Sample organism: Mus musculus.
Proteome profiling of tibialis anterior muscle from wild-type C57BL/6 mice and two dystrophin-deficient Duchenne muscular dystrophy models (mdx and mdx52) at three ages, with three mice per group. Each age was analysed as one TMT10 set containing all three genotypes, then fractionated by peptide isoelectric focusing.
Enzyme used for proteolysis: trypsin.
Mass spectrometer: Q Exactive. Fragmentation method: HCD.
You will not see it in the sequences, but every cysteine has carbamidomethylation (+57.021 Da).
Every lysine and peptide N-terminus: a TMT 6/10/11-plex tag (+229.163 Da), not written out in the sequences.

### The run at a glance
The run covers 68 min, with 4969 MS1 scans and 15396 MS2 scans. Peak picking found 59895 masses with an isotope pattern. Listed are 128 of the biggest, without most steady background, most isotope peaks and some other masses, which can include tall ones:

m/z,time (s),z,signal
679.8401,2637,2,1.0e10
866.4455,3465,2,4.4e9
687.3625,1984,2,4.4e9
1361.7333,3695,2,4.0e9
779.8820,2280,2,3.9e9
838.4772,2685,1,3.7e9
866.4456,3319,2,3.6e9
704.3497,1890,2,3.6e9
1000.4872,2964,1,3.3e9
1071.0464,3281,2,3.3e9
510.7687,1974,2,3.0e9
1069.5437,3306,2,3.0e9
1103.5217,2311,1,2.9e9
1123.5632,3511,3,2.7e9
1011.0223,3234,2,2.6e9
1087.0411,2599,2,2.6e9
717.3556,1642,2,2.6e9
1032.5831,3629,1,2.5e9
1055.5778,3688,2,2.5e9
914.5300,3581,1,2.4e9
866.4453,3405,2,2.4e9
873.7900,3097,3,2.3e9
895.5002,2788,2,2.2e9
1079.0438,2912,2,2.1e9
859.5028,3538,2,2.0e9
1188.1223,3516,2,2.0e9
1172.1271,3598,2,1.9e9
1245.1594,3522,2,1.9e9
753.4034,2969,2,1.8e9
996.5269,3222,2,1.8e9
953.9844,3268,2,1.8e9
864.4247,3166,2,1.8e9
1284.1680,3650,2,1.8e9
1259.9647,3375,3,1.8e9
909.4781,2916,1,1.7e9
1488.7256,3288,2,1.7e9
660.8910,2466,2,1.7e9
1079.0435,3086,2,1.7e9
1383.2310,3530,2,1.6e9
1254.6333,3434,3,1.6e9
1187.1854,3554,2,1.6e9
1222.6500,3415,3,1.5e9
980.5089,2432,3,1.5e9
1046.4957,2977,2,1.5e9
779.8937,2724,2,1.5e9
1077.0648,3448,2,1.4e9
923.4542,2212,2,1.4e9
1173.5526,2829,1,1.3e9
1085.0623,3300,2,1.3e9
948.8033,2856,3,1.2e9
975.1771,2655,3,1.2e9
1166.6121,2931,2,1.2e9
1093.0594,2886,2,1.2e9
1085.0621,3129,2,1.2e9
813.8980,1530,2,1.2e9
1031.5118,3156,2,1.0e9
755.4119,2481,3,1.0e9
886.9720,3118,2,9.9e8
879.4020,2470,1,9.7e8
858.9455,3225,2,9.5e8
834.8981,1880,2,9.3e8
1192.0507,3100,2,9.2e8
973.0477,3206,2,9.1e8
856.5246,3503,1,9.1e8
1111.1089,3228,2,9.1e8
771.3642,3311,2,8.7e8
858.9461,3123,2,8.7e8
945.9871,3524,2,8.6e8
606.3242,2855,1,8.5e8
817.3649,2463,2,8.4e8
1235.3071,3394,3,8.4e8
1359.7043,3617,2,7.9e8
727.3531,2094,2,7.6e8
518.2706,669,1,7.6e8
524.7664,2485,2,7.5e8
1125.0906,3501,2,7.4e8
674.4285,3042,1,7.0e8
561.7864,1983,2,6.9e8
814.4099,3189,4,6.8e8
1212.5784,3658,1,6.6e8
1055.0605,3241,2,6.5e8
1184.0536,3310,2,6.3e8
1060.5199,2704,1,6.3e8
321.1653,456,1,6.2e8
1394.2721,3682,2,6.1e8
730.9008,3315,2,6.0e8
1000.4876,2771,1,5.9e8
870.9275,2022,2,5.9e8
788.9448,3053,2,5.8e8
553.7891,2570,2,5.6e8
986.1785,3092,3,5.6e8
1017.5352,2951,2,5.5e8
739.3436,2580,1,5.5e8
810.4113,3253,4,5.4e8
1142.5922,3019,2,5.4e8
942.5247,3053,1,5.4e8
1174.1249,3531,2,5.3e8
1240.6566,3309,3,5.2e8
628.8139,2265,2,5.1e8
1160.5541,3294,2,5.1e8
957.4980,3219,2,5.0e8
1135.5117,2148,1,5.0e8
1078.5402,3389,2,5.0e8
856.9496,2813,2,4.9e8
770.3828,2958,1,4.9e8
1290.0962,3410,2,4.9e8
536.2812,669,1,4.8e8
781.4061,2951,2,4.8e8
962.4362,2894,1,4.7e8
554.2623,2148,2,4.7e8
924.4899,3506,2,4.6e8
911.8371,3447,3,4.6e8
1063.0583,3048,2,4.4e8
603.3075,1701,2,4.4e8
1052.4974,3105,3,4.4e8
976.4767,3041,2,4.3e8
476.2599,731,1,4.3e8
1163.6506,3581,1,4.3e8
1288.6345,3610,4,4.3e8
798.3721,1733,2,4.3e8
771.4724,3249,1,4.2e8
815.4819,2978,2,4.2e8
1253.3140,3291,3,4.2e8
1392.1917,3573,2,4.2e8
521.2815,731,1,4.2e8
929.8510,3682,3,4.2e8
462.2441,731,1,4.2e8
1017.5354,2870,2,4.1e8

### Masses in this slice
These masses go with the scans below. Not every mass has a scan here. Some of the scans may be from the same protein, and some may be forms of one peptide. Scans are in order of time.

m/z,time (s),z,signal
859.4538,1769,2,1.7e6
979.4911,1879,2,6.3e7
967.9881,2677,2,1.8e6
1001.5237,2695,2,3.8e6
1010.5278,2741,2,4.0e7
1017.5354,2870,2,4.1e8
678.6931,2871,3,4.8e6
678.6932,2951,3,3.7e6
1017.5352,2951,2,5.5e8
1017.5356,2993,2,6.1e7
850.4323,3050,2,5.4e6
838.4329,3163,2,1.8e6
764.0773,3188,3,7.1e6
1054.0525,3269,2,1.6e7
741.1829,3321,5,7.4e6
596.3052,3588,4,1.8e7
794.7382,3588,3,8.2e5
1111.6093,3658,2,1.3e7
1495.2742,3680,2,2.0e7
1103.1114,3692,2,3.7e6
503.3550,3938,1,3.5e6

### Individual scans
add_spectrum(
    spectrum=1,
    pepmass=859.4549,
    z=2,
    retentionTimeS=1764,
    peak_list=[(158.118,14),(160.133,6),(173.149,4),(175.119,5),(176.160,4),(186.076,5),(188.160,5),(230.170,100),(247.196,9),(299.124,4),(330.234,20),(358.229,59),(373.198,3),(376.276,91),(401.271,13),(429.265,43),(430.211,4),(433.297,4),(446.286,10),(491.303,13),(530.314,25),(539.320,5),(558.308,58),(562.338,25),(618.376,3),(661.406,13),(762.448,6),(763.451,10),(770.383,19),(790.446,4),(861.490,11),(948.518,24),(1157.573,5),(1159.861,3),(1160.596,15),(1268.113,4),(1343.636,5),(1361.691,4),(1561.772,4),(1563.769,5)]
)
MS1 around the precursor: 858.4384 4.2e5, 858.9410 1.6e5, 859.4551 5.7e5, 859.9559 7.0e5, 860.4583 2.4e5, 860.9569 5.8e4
Call: QAEPDGTEVADK
Assignment confidence: confident, 99%
From: Myosin-4 (Myh4, Q5SX39) (or a close relative)
Interpreted peaks: 230.170: cleaved tag | 330.234: a1 | 358.229: b1 | 376.276: y1 | 401.271: a2 | 429.265: b2 | 491.303: y2 | 530.314: a3 | 558.308: b3 | 562.338: y3 | 661.406: y4 | 770.383: b5 | 790.446: y5 | 948.518: y7 | 1160.596: y9

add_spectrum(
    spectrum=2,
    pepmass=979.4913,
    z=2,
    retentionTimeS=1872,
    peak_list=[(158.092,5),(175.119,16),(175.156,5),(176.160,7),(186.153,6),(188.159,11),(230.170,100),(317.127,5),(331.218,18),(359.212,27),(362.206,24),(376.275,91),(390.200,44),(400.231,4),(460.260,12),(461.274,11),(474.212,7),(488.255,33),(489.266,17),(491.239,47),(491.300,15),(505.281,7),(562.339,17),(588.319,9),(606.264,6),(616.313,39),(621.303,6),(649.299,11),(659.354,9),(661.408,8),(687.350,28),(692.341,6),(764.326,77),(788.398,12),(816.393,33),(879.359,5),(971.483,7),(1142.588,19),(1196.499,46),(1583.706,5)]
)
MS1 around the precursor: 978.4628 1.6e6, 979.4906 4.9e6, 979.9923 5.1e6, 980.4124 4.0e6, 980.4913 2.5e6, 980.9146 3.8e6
Against scan 1, the neutral mass is about 240.07 Da heavier. The peaks in common include scan 1's y1, y2, y3 and y4.
Call: EEQAEPD[-18.0106]GTEVADK
Assignment confidence: likely, 65%
Runners-up: EEQAEPDGTE[-18.0106]VADK - unlikely, 15%; EEQAEPDGT[-18.0106]EVADK - unlikely, 5%; another sequence or form - unlikely, 15%
Same sequence; the site is what is uncertain.
From: Myosin-4 (Myh4, Q5SX39) (or a close relative)
Interpreted peaks, taking the likeliest candidate: 230.170: cleaved tag | 331.218: a1 | 359.212: b1 | 376.275: y1 | 460.260: a2 | 488.255: b2 | 491.300: y2 | 562.339: y3 | 588.319: a3 | 616.313: b3 | 659.354: a4 | 661.408: y4 | 687.350: b4 | 788.398: a5 | 816.393: b5 | 1142.588: y9

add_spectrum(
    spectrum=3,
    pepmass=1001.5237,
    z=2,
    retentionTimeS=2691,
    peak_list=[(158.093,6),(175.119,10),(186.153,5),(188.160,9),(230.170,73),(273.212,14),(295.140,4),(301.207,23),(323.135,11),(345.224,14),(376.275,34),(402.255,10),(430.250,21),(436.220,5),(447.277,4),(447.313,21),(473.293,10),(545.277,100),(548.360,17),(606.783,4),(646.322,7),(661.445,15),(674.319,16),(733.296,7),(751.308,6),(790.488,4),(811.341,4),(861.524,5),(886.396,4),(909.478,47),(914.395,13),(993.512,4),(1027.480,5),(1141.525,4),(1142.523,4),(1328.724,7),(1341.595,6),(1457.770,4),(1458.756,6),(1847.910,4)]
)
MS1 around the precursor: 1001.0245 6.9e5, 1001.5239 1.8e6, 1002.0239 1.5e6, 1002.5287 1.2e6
Call: AEDEE[-18.0106]EINAELTAK
Assignment confidence: possible, 45%
Runners-up: AEDEEE[-18.0106]INAELTAK - possible, 45%
Same sequence; the site is what is uncertain.
From: Myosin-4 (Myh4, Q5SX39) (or a close relative)
Interpreted peaks, taking the likeliest candidate: 230.170: cleaved tag | 273.212: a1 | 301.207: b1 | 376.275: y1 | 402.255: a2 | 430.250: b2 | 447.313: y2 | 545.277: b3 | 548.360: y3 | 646.322: a4 | 661.445: y4 | 674.319: b4 | 790.488: y5 | 861.524: y6 | 886.396: a6 | 914.395: b6 | 1027.480: b7 | 1141.525: b8 | 1142.523: b8 iso1 | 1328.724: y10 | 1341.595: b10 | 1457.770: y11

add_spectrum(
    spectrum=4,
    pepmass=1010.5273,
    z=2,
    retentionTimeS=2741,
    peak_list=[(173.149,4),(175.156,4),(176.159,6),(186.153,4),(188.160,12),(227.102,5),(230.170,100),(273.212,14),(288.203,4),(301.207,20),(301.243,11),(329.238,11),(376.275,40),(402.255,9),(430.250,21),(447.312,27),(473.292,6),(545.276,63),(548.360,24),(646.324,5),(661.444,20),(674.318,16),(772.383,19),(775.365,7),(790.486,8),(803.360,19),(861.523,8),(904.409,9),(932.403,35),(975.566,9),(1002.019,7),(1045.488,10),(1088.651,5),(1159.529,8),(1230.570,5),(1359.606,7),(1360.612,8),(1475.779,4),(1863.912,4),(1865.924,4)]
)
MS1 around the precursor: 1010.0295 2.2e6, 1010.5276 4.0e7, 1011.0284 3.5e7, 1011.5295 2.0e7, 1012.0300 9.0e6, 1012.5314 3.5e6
Call: AEDEEEINAELTAK
Assignment confidence: confident, 99%
From: Myosin-4 (Myh4, Q5SX39) (or a close relative)
Interpreted peaks: 230.170: cleaved tag | 273.212: a1 | 301.207: b1 | 376.275: y1 | 402.255: a2 | 430.250: b2 | 447.312: y2 | 545.276: b3 | 548.360: y3 | 646.324: a4 | 661.444: y4 | 674.318: b4 | 775.365: a5 | 790.486: y5 | 803.360: b5 | 861.523: y6 | 904.409: a6 | 932.403: b6 | 975.566: y7 | 1002.019: precursor-17^2 | 1045.488: b7 | 1088.651: y8 | 1159.529: b8 | 1230.570: b9 | 1359.606: b10 | 1360.612: b10 iso1 | 1475.779: y11

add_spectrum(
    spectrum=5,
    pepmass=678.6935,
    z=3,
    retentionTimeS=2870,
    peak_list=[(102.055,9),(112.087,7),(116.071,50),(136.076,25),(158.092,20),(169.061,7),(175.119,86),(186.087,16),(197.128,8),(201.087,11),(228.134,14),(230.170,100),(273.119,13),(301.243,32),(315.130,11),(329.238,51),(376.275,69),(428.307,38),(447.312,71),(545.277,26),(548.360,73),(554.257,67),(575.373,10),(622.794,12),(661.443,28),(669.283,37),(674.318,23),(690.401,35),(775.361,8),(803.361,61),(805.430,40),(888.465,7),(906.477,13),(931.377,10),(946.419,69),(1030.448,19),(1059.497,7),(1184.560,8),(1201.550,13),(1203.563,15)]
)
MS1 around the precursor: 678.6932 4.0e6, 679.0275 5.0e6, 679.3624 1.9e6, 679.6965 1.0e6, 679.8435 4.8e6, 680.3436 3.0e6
Against scan 4, this peptide measures about 14.02 Da heavier. Shared peaks include that scan's b3, b4, b5, y1, y2, y3 and y4. Shifted by that mass: scan 4's b6 to 946.419, b7 to 1059.497.
Call: AEDEEE[+14.0157]INAELTAK
Assignment confidence: probable, 90%
From: Myosin-4 (Myh4, Q5SX39) (or a close relative)
Interpreted peaks: 102.055: imm(E) | 230.170: cleaved tag | 315.130: NAE internal | 376.275: y1 | 447.312: y2 | 545.277: b3 | 548.360: y3 | 661.443: y4 | 674.318: b4 | 775.361: a5 | 803.361: b5 | 946.419: b6 | 1059.497: b7

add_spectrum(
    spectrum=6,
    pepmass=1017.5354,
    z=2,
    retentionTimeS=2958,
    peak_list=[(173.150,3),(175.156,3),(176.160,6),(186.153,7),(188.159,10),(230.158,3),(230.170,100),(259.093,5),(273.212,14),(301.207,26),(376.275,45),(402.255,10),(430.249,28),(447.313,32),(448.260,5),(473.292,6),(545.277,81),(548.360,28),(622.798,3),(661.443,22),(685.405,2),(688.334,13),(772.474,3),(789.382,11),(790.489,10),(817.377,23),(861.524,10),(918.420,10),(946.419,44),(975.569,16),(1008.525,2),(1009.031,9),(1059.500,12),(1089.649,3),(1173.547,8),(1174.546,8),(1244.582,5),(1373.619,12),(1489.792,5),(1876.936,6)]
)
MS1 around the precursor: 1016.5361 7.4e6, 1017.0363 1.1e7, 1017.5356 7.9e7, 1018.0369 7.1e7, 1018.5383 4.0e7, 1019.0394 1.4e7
Same neutral mass as scan 5, at another charge. A modification may sit on another residue here, which would move the fragments between the two sites. Recurring here: that scan's b3, b6, b7, y1, y2, y3 and y4.
Call: AEDE[+14.0157]EEINAELTAK
Assignment confidence: probable, 90%
From: Myosin-4 (Myh4, Q5SX39) (or a close relative)
Interpreted peaks: 230.170: cleaved tag | 259.093: DE[+14.0157] internal | 273.212: a1 | 301.207: b1 | 376.275: y1 | 402.255: a2 | 430.249: b2 | 447.313: y2 | 545.277: b3 | 548.360: y3 | 661.443: y4 | 688.334: b4 | 772.474: y5-18 | 789.382: a5 | 790.489: y5 | 817.377: b5 | 861.524: y6 | 918.420: a6 | 946.419: b6 | 975.569: y7 | 1008.525: precursor-18^2 | 1009.031: precursor-17^2 | 1059.500: b7 | 1173.547: b8 | 1174.546: b8 iso1 | 1244.582: b9 | 1373.619: b10 | 1489.792: y11

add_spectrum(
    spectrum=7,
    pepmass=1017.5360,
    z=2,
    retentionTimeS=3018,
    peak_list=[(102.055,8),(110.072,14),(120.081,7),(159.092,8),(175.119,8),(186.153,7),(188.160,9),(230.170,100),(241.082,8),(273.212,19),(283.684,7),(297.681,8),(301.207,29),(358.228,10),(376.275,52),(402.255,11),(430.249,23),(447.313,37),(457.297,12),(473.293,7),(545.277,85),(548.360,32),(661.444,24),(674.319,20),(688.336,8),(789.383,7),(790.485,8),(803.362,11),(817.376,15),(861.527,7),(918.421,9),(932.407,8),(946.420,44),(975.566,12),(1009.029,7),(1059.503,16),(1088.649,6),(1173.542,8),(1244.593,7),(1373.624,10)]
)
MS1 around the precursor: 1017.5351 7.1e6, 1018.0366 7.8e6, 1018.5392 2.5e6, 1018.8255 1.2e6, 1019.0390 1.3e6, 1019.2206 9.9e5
Same precursor as scan 6. A modification may sit on another residue here, which would move the fragments between the two sites. Recurring here: that scan's b10, y1, y2, y3, y4, y5, y6 and y7.
Call: AEDEE[+14.0157]EINAELTAK
Assignment confidence: possible, 55%
Runners-up: AEDEEE[+14.0157]INAELTAK - unlikely, 20%; AEDE[+14.0157]EEINAELTAK - unlikely, 15%
Same sequence; the site is what is uncertain.
From: Myosin-4 (Myh4, Q5SX39) (or a close relative)
Interpreted peaks, taking the likeliest candidate: 102.055: imm(E) | 230.170: cleaved tag | 273.212: a1 | 301.207: b1 | 376.275: y1 | 402.255: a2 | 430.249: b2 | 447.313: y2 | 545.277: b3 | 548.360: y3 | 661.444: y4 | 674.319: b4 | 789.383: a5 | 790.485: y5 | 817.376: b5 | 861.527: y6 | 918.421: a6 | 946.420: b6 | 975.566: y7 | 1009.029: precursor-17^2 | 1059.503: b7 | 1088.649: y8 | 1173.542: b8 | 1244.593: b9 | 1373.624: b10

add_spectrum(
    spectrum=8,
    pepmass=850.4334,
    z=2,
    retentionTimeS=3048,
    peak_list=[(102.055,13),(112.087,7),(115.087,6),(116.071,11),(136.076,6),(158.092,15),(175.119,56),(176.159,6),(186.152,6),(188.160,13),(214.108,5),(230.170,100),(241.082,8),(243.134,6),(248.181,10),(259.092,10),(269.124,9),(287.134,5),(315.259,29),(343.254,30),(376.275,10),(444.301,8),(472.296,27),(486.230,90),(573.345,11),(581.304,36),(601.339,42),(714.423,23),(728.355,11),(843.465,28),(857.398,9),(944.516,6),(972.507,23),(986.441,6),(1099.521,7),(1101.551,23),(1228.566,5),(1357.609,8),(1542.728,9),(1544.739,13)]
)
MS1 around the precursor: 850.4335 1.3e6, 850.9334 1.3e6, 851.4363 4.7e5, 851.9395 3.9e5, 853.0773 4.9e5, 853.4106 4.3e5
Call: IEELEEEIE[-18.0106]AER
Assignment confidence: unlikely, 30%
Runners-up: IEELEEELE[-18.0106]AER - unlikely, 30%; IEELEEEIEAE[-18.0106]R - unlikely, 30%
From: Myosin-4 (Myh4, Q5SX39) (or a close relative)
Interpreted peaks, taking the likeliest candidate: 102.055: imm(E) | 112.087: imm(R-17) | 158.092: y1-17 | 175.119: y1 | 230.170: cleaved tag | 241.082: EE-18 internal | 243.134: EL internal | 259.092: EE internal | 287.134: y2-17 | 315.259: a1 | 343.254: b1 | 444.301: a2 | 472.296: b2 | 486.230: y4 | 573.345: a3 | 581.304: y5-18 | 601.339: b3 | 714.423: b4 | 728.355: y6 | 843.465: b5 | 857.398: y7 | 944.516: a6 | 972.507: b6 | 986.441: y8 | 1099.521: y9 | 1101.551: b7 | 1228.566: y10 | 1357.609: y11

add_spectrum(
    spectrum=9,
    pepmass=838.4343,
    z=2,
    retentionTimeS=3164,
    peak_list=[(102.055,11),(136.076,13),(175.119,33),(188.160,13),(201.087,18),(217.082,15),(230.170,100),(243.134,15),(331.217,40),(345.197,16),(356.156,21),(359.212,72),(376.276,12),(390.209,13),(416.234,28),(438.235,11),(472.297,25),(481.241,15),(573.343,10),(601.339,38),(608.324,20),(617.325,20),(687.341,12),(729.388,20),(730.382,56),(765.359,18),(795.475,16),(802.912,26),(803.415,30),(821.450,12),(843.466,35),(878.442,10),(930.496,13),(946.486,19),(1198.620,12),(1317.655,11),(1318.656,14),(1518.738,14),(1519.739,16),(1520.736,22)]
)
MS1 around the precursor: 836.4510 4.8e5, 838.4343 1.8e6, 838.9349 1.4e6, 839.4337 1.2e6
Call: ELEELSERLEEA
Assignment confidence: possible, 50%
Runners-up: ELEEISERLEEA - possible, 50%
These differ only by I and L, which have the same mass.
From: Myosin-4 (Myh4, Q5SX39) (or a close relative)
Interpreted peaks, taking the likeliest candidate: 102.055: imm(E) | 201.087: y2-18 | 217.082: SE internal | 230.170: cleaved tag | 243.134: LE internal | 331.217: a1 | 359.212: b1 | 472.297: b2 | 573.343: a3 | 601.339: b3 | 608.324: b8^2 | 617.325: y5 | 729.388: b10^2 | 730.382: b4 | 843.466: b5 | 930.496: b6 | 946.486: y8 | 1198.620: b8-17 | 1317.655: y11 | 1318.656: y11 iso1

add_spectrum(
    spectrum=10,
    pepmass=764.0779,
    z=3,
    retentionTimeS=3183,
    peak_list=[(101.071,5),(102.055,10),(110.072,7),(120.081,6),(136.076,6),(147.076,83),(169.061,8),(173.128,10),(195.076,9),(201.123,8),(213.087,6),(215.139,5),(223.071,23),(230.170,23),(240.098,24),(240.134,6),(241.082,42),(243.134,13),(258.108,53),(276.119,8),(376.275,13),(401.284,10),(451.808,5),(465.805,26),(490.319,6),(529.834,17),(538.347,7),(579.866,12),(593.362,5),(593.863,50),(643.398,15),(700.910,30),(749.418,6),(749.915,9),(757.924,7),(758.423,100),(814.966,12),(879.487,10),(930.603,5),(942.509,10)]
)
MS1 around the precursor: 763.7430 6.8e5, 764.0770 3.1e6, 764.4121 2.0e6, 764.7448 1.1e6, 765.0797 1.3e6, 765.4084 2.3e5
Call: TKLEQQVDDLEGSLEQ
Assignment confidence: confident, 99%
From: Myosin-4 (Myh4, Q5SX39) (or a close relative)
Interpreted peaks: 101.071: imm(Q) | 102.055: imm(E) | 147.076: y1 | 173.128: SL-28 internal | 201.123: SL internal | 215.139: LE-28 internal | 230.170: cleaved tag | 243.134: LE internal | 258.108: y2-18 | 276.119: y2 | 401.284: b3^2 | 465.805: b4^2 | 529.834: b5^2 | 593.863: b6^2 | 643.398: b7^2 | 700.910: b8^2 | 749.418: b9-18^2 | 749.915: b9-17^2 | 758.423: b9^2 | 814.966: b10^2 | 879.487: b11^2 | 930.603: b4 | 942.509: b13-18^2

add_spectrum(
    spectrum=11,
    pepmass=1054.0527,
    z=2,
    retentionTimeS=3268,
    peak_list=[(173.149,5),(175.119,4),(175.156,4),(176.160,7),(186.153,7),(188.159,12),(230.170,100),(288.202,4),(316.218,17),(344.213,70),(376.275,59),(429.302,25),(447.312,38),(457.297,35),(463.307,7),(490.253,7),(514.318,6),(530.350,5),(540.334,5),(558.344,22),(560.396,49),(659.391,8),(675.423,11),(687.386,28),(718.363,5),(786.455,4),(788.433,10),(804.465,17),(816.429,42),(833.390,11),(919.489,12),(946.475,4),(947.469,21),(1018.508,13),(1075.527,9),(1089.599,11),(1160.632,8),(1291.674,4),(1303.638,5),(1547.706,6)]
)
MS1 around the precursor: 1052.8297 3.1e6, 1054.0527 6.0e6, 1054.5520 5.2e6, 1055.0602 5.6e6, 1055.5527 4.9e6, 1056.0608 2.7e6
Call: NLTEEMAGLDEN[+0.9840]IAK
Assignment confidence: confident, 99%
From: Myosin-4 (Myh4, Q5SX39) (or a close relative)
Interpreted peaks: 230.170: cleaved tag | 316.218: a1 | 344.213: b1 | 376.275: y1 | 429.302: a2 | 447.312: y2 | 457.297: b2 | 530.350: a3 | 540.334: b3-18 | 558.344: b3 | 560.396: y3 | 659.391: a4 | 675.423: y4 | 687.386: b4 | 786.455: y5-18 | 788.433: a5 | 804.465: y5 | 816.429: b5 | 919.489: y6 | 947.469: b6 | 1018.508: b7 | 1075.527: b8 | 1089.599: y8 | 1160.632: y9 | 1291.674: y10 | 1303.638: b10 | 1547.706: b12

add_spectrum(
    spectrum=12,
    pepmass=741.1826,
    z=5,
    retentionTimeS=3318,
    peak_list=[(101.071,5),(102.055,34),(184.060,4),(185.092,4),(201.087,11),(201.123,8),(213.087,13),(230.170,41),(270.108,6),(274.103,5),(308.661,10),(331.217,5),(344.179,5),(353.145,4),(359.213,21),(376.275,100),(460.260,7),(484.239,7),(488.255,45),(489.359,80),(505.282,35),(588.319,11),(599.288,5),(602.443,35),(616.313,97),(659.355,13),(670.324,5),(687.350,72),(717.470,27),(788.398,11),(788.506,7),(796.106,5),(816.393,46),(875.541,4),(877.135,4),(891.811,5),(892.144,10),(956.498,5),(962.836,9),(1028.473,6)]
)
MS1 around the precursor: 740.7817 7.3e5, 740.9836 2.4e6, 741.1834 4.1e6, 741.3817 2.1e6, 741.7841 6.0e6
Call: EEQAEPDGTEVADKAGYLMGLNSAEM[+15.9949]LK picked at isotope +2
Assignment confidence: possible, 50%
Runners-up: EEQAEPDGTEVADKAGYLM[+15.9949]GLNSAEMLK picked at isotope +2 - unlikely, 35%
Same sequence; the site is what is uncertain.
From: a variant or close relative of Myosin-4 (Myh4, Q5SX39)
Interpreted peaks, taking the likeliest candidate: 101.071: imm(Q) | 102.055: imm(E) | 185.092: PD-28 internal | 201.087: AE internal | 213.087: PD internal | 230.170: cleaved tag | 270.108: PDG internal | 274.103: DGT internal | 331.217: a1 | 359.213: b1 | 376.275: y1 | 460.260: a2 | 488.255: b2 | 489.359: y2 | 588.319: a3 | 599.288: b3-17 | 616.313: b3 | 659.355: a4 | 670.324: b4-17 | 687.350: b4 | 788.398: a5 | 816.393: b5 | 1028.473: b7

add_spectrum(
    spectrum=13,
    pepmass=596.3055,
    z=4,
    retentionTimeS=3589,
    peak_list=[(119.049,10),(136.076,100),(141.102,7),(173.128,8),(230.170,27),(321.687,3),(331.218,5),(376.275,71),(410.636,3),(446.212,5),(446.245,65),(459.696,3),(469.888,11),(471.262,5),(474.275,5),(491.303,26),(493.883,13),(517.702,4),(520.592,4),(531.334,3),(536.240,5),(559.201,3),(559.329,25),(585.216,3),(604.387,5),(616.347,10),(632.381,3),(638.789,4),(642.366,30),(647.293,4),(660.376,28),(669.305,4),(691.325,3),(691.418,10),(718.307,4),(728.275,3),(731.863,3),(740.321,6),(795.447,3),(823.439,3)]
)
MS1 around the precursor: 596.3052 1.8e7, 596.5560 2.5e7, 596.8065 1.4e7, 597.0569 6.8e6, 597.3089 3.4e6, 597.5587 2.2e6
Call: TDITYPAGFMDVISIDK with a calcium ion in place of two protons (+37.947 Da) (unlocalised)
Assignment confidence: probable, 90%
From: Small ribosomal subunit protein eS4 (Rps4x, P62702)
Interpreted peaks: 136.076: imm(Y) | 230.170: cleaved tag | 331.218: b1 | 376.275: y1 | 446.245: b2 | 474.275: y2-17 | 491.303: y2 | 531.334: a3 | 559.329: b3 | 604.387: y3 | 632.381: a4 | 642.366: b4-18 | 660.376: b4 | 691.418: y4 | 731.863: y11^2 | 795.447: a5 | 823.439: b5

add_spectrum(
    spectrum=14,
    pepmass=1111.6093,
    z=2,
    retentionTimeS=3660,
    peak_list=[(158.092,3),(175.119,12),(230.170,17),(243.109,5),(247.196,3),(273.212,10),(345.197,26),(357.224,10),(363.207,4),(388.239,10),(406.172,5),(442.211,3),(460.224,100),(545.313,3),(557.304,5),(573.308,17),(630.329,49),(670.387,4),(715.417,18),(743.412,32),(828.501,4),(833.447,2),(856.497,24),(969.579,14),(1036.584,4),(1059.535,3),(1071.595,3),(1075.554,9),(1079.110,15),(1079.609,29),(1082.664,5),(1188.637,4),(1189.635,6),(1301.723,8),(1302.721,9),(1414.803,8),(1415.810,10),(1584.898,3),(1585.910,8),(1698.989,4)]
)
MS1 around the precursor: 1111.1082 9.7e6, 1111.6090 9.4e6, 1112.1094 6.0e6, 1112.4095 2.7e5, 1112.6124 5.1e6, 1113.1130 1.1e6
Call: DDIGIILINQYIAEM[+15.9949]VR picked at isotope +1
Assignment confidence: confident, 99%
From: V-type proton ATPase subunit F (Atp6v1f, Q9D1K2)
Interpreted peaks: 158.092: y1-17 | 175.119: y1 | 230.170: cleaved tag | 243.109: NQ internal | 345.197: b1 | 357.224: y3-64 | 406.172: NQY internal | 442.211: b2-18 | 460.224: b2 | 545.313: a3 | 557.304: y5-64 | 573.308: b3 | 630.329: b4 | 670.387: y6-64 | 715.417: a5 | 743.412: b5 | 828.501: a6 | 833.447: y7-64 | 856.497: b6 | 969.579: b7 | 1075.554: y9-64 | 1079.110: precursor-64^2 | 1079.609: precursor-64^2 iso1 | 1082.664: b8 | 1188.637: y10-64 | 1189.635: y10-64 iso1 | 1301.723: y11-64 | 1302.721: y11-64 iso1 | 1414.803: y12-64 | 1415.810: y12-64 iso1

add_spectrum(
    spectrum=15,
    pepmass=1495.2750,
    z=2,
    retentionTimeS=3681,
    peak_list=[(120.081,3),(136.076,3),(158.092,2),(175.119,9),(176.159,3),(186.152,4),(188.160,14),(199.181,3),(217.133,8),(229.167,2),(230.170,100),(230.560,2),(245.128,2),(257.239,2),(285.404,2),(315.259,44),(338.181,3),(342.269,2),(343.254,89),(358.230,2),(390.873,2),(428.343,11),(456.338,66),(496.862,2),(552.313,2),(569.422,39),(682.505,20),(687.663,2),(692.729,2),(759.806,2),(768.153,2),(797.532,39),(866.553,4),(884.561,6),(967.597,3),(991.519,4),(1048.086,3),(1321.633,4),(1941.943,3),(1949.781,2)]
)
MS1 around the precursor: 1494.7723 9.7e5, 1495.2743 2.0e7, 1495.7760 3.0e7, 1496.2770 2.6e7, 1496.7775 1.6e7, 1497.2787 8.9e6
Call: LILLDSTPFFLDSNEM[+15.9949]ENILTYR
Assignment confidence: probable, 90%
From: Serine hydrolase-like protein (Serhl, Q9EPB5)
Interpreted peaks: 120.081: imm(F) | 136.076: imm(Y) | 158.092: y1-17 | 175.119: y1 | 217.133: PF-28 internal | 230.170: cleaved tag | 245.128: PF internal | 315.259: a1 | 338.181: y2 | 343.254: b1 | 428.343: a2 | 456.338: b2 | 552.313: y4 | 569.422: b3 | 682.505: b4 | 797.532: b5 | 866.553: b6-18 | 884.561: b6 | 967.597: b7-18 | 991.519: y8-64 | 1321.633: y11-64

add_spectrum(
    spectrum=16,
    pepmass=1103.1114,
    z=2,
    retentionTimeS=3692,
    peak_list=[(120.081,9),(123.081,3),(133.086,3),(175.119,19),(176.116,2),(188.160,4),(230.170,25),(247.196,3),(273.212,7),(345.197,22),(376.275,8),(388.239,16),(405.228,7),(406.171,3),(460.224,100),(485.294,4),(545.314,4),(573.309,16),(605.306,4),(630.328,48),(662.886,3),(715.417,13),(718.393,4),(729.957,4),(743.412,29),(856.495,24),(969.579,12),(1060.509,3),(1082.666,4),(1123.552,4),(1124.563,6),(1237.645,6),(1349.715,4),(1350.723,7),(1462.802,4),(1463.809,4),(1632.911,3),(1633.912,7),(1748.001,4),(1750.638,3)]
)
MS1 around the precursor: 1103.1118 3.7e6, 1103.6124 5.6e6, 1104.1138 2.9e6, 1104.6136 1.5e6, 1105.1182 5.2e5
Call: DDIGIILINQYIAEMVR
Assignment confidence: confident, 99%
From: V-type proton ATPase subunit F (Atp6v1f, Q9D1K2)
Interpreted peaks: 175.119: y1 | 230.170: cleaved tag | 345.197: b1 | 405.228: y3 | 406.171: NQY internal | 460.224: b2 | 545.314: a3 | 573.309: b3 | 605.306: y5 | 630.328: b4 | 715.417: a5 | 718.393: y6 | 743.412: b5 | 856.495: b6 | 969.579: b7 | 1082.666: b8 | 1123.552: y9 | 1349.715: y11 | 1462.802: y12 | 1463.809: y12 iso1 | 1632.911: y14

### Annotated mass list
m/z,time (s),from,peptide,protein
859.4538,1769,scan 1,QAEPDGTEVADK,Myh4 (or a close relative)
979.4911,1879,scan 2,EEQAEPD[-18.0106]GTEVADK (site uncertain),Myh4 (or a close relative)
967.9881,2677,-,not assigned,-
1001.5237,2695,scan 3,AEDEE[-18.0106]EINAELTAK (site uncertain),Myh4 (or a close relative)
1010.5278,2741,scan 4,AEDEEEINAELTAK,Myh4 (or a close relative)
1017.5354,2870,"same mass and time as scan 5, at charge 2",AEDEEE[+14.0157]INAELTAK,Myh4 (or a close relative)
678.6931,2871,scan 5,AEDEEE[+14.0157]INAELTAK,Myh4 (or a close relative)
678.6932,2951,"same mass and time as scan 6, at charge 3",AEDE[+14.0157]EEINAELTAK,Myh4 (or a close relative)
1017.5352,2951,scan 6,AEDE[+14.0157]EEINAELTAK,Myh4 (or a close relative)
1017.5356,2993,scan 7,AEDEE[+14.0157]EINAELTAK (site uncertain),Myh4 (or a close relative)
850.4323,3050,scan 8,IEELEEEIE[-18.0106]AER (site uncertain),Myh4 (or a close relative)
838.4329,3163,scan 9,ELEELSERLEEA (I or L uncertain),Myh4 (or a close relative)
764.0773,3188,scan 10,TKLEQQVDDLEGSLEQ,Myh4 (or a close relative)
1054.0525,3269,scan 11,NLTEEMAGLDEN[+0.9840]IAK,Myh4 (or a close relative)
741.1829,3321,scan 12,EEQAEPDGTEVADKAGYLMGLNSAEM[+15.9949]LK picked at isotope +2 (site uncertain),a variant or close relative of Myh4
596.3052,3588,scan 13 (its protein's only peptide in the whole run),TDITYPAGFMDVISIDK with a calcium ion in place of two protons (+37.947 Da) (unlocalised),Rps4x (rests on one peptide)
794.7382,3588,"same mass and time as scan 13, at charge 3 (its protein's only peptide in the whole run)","TDITYPAGFMDVISIDK, carrying a calcium ion in place of two protons (+37.947 Da) at an undetermined site",Rps4x (rests on one peptide)
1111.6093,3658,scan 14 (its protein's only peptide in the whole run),DDIGIILINQYIAEM[+15.9949]VR picked at isotope +1,Atp6v1f (rests on one peptide)
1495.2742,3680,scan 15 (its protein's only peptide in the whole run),LILLDSTPFFLDSNEM[+15.9949]ENILTYR,Serhl (rests on one peptide)
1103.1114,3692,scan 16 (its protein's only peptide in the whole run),DDIGIILINQYIAEMVR,Atp6v1f (rests on one peptide)
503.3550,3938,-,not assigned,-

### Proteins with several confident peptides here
- Scans 1, 2, 3, 4, 5, 6, 7, 8, 9, 10, 11 and 12: 8 peptides of Myosin-4 (Myh4, Q5SX39) or of its close relatives.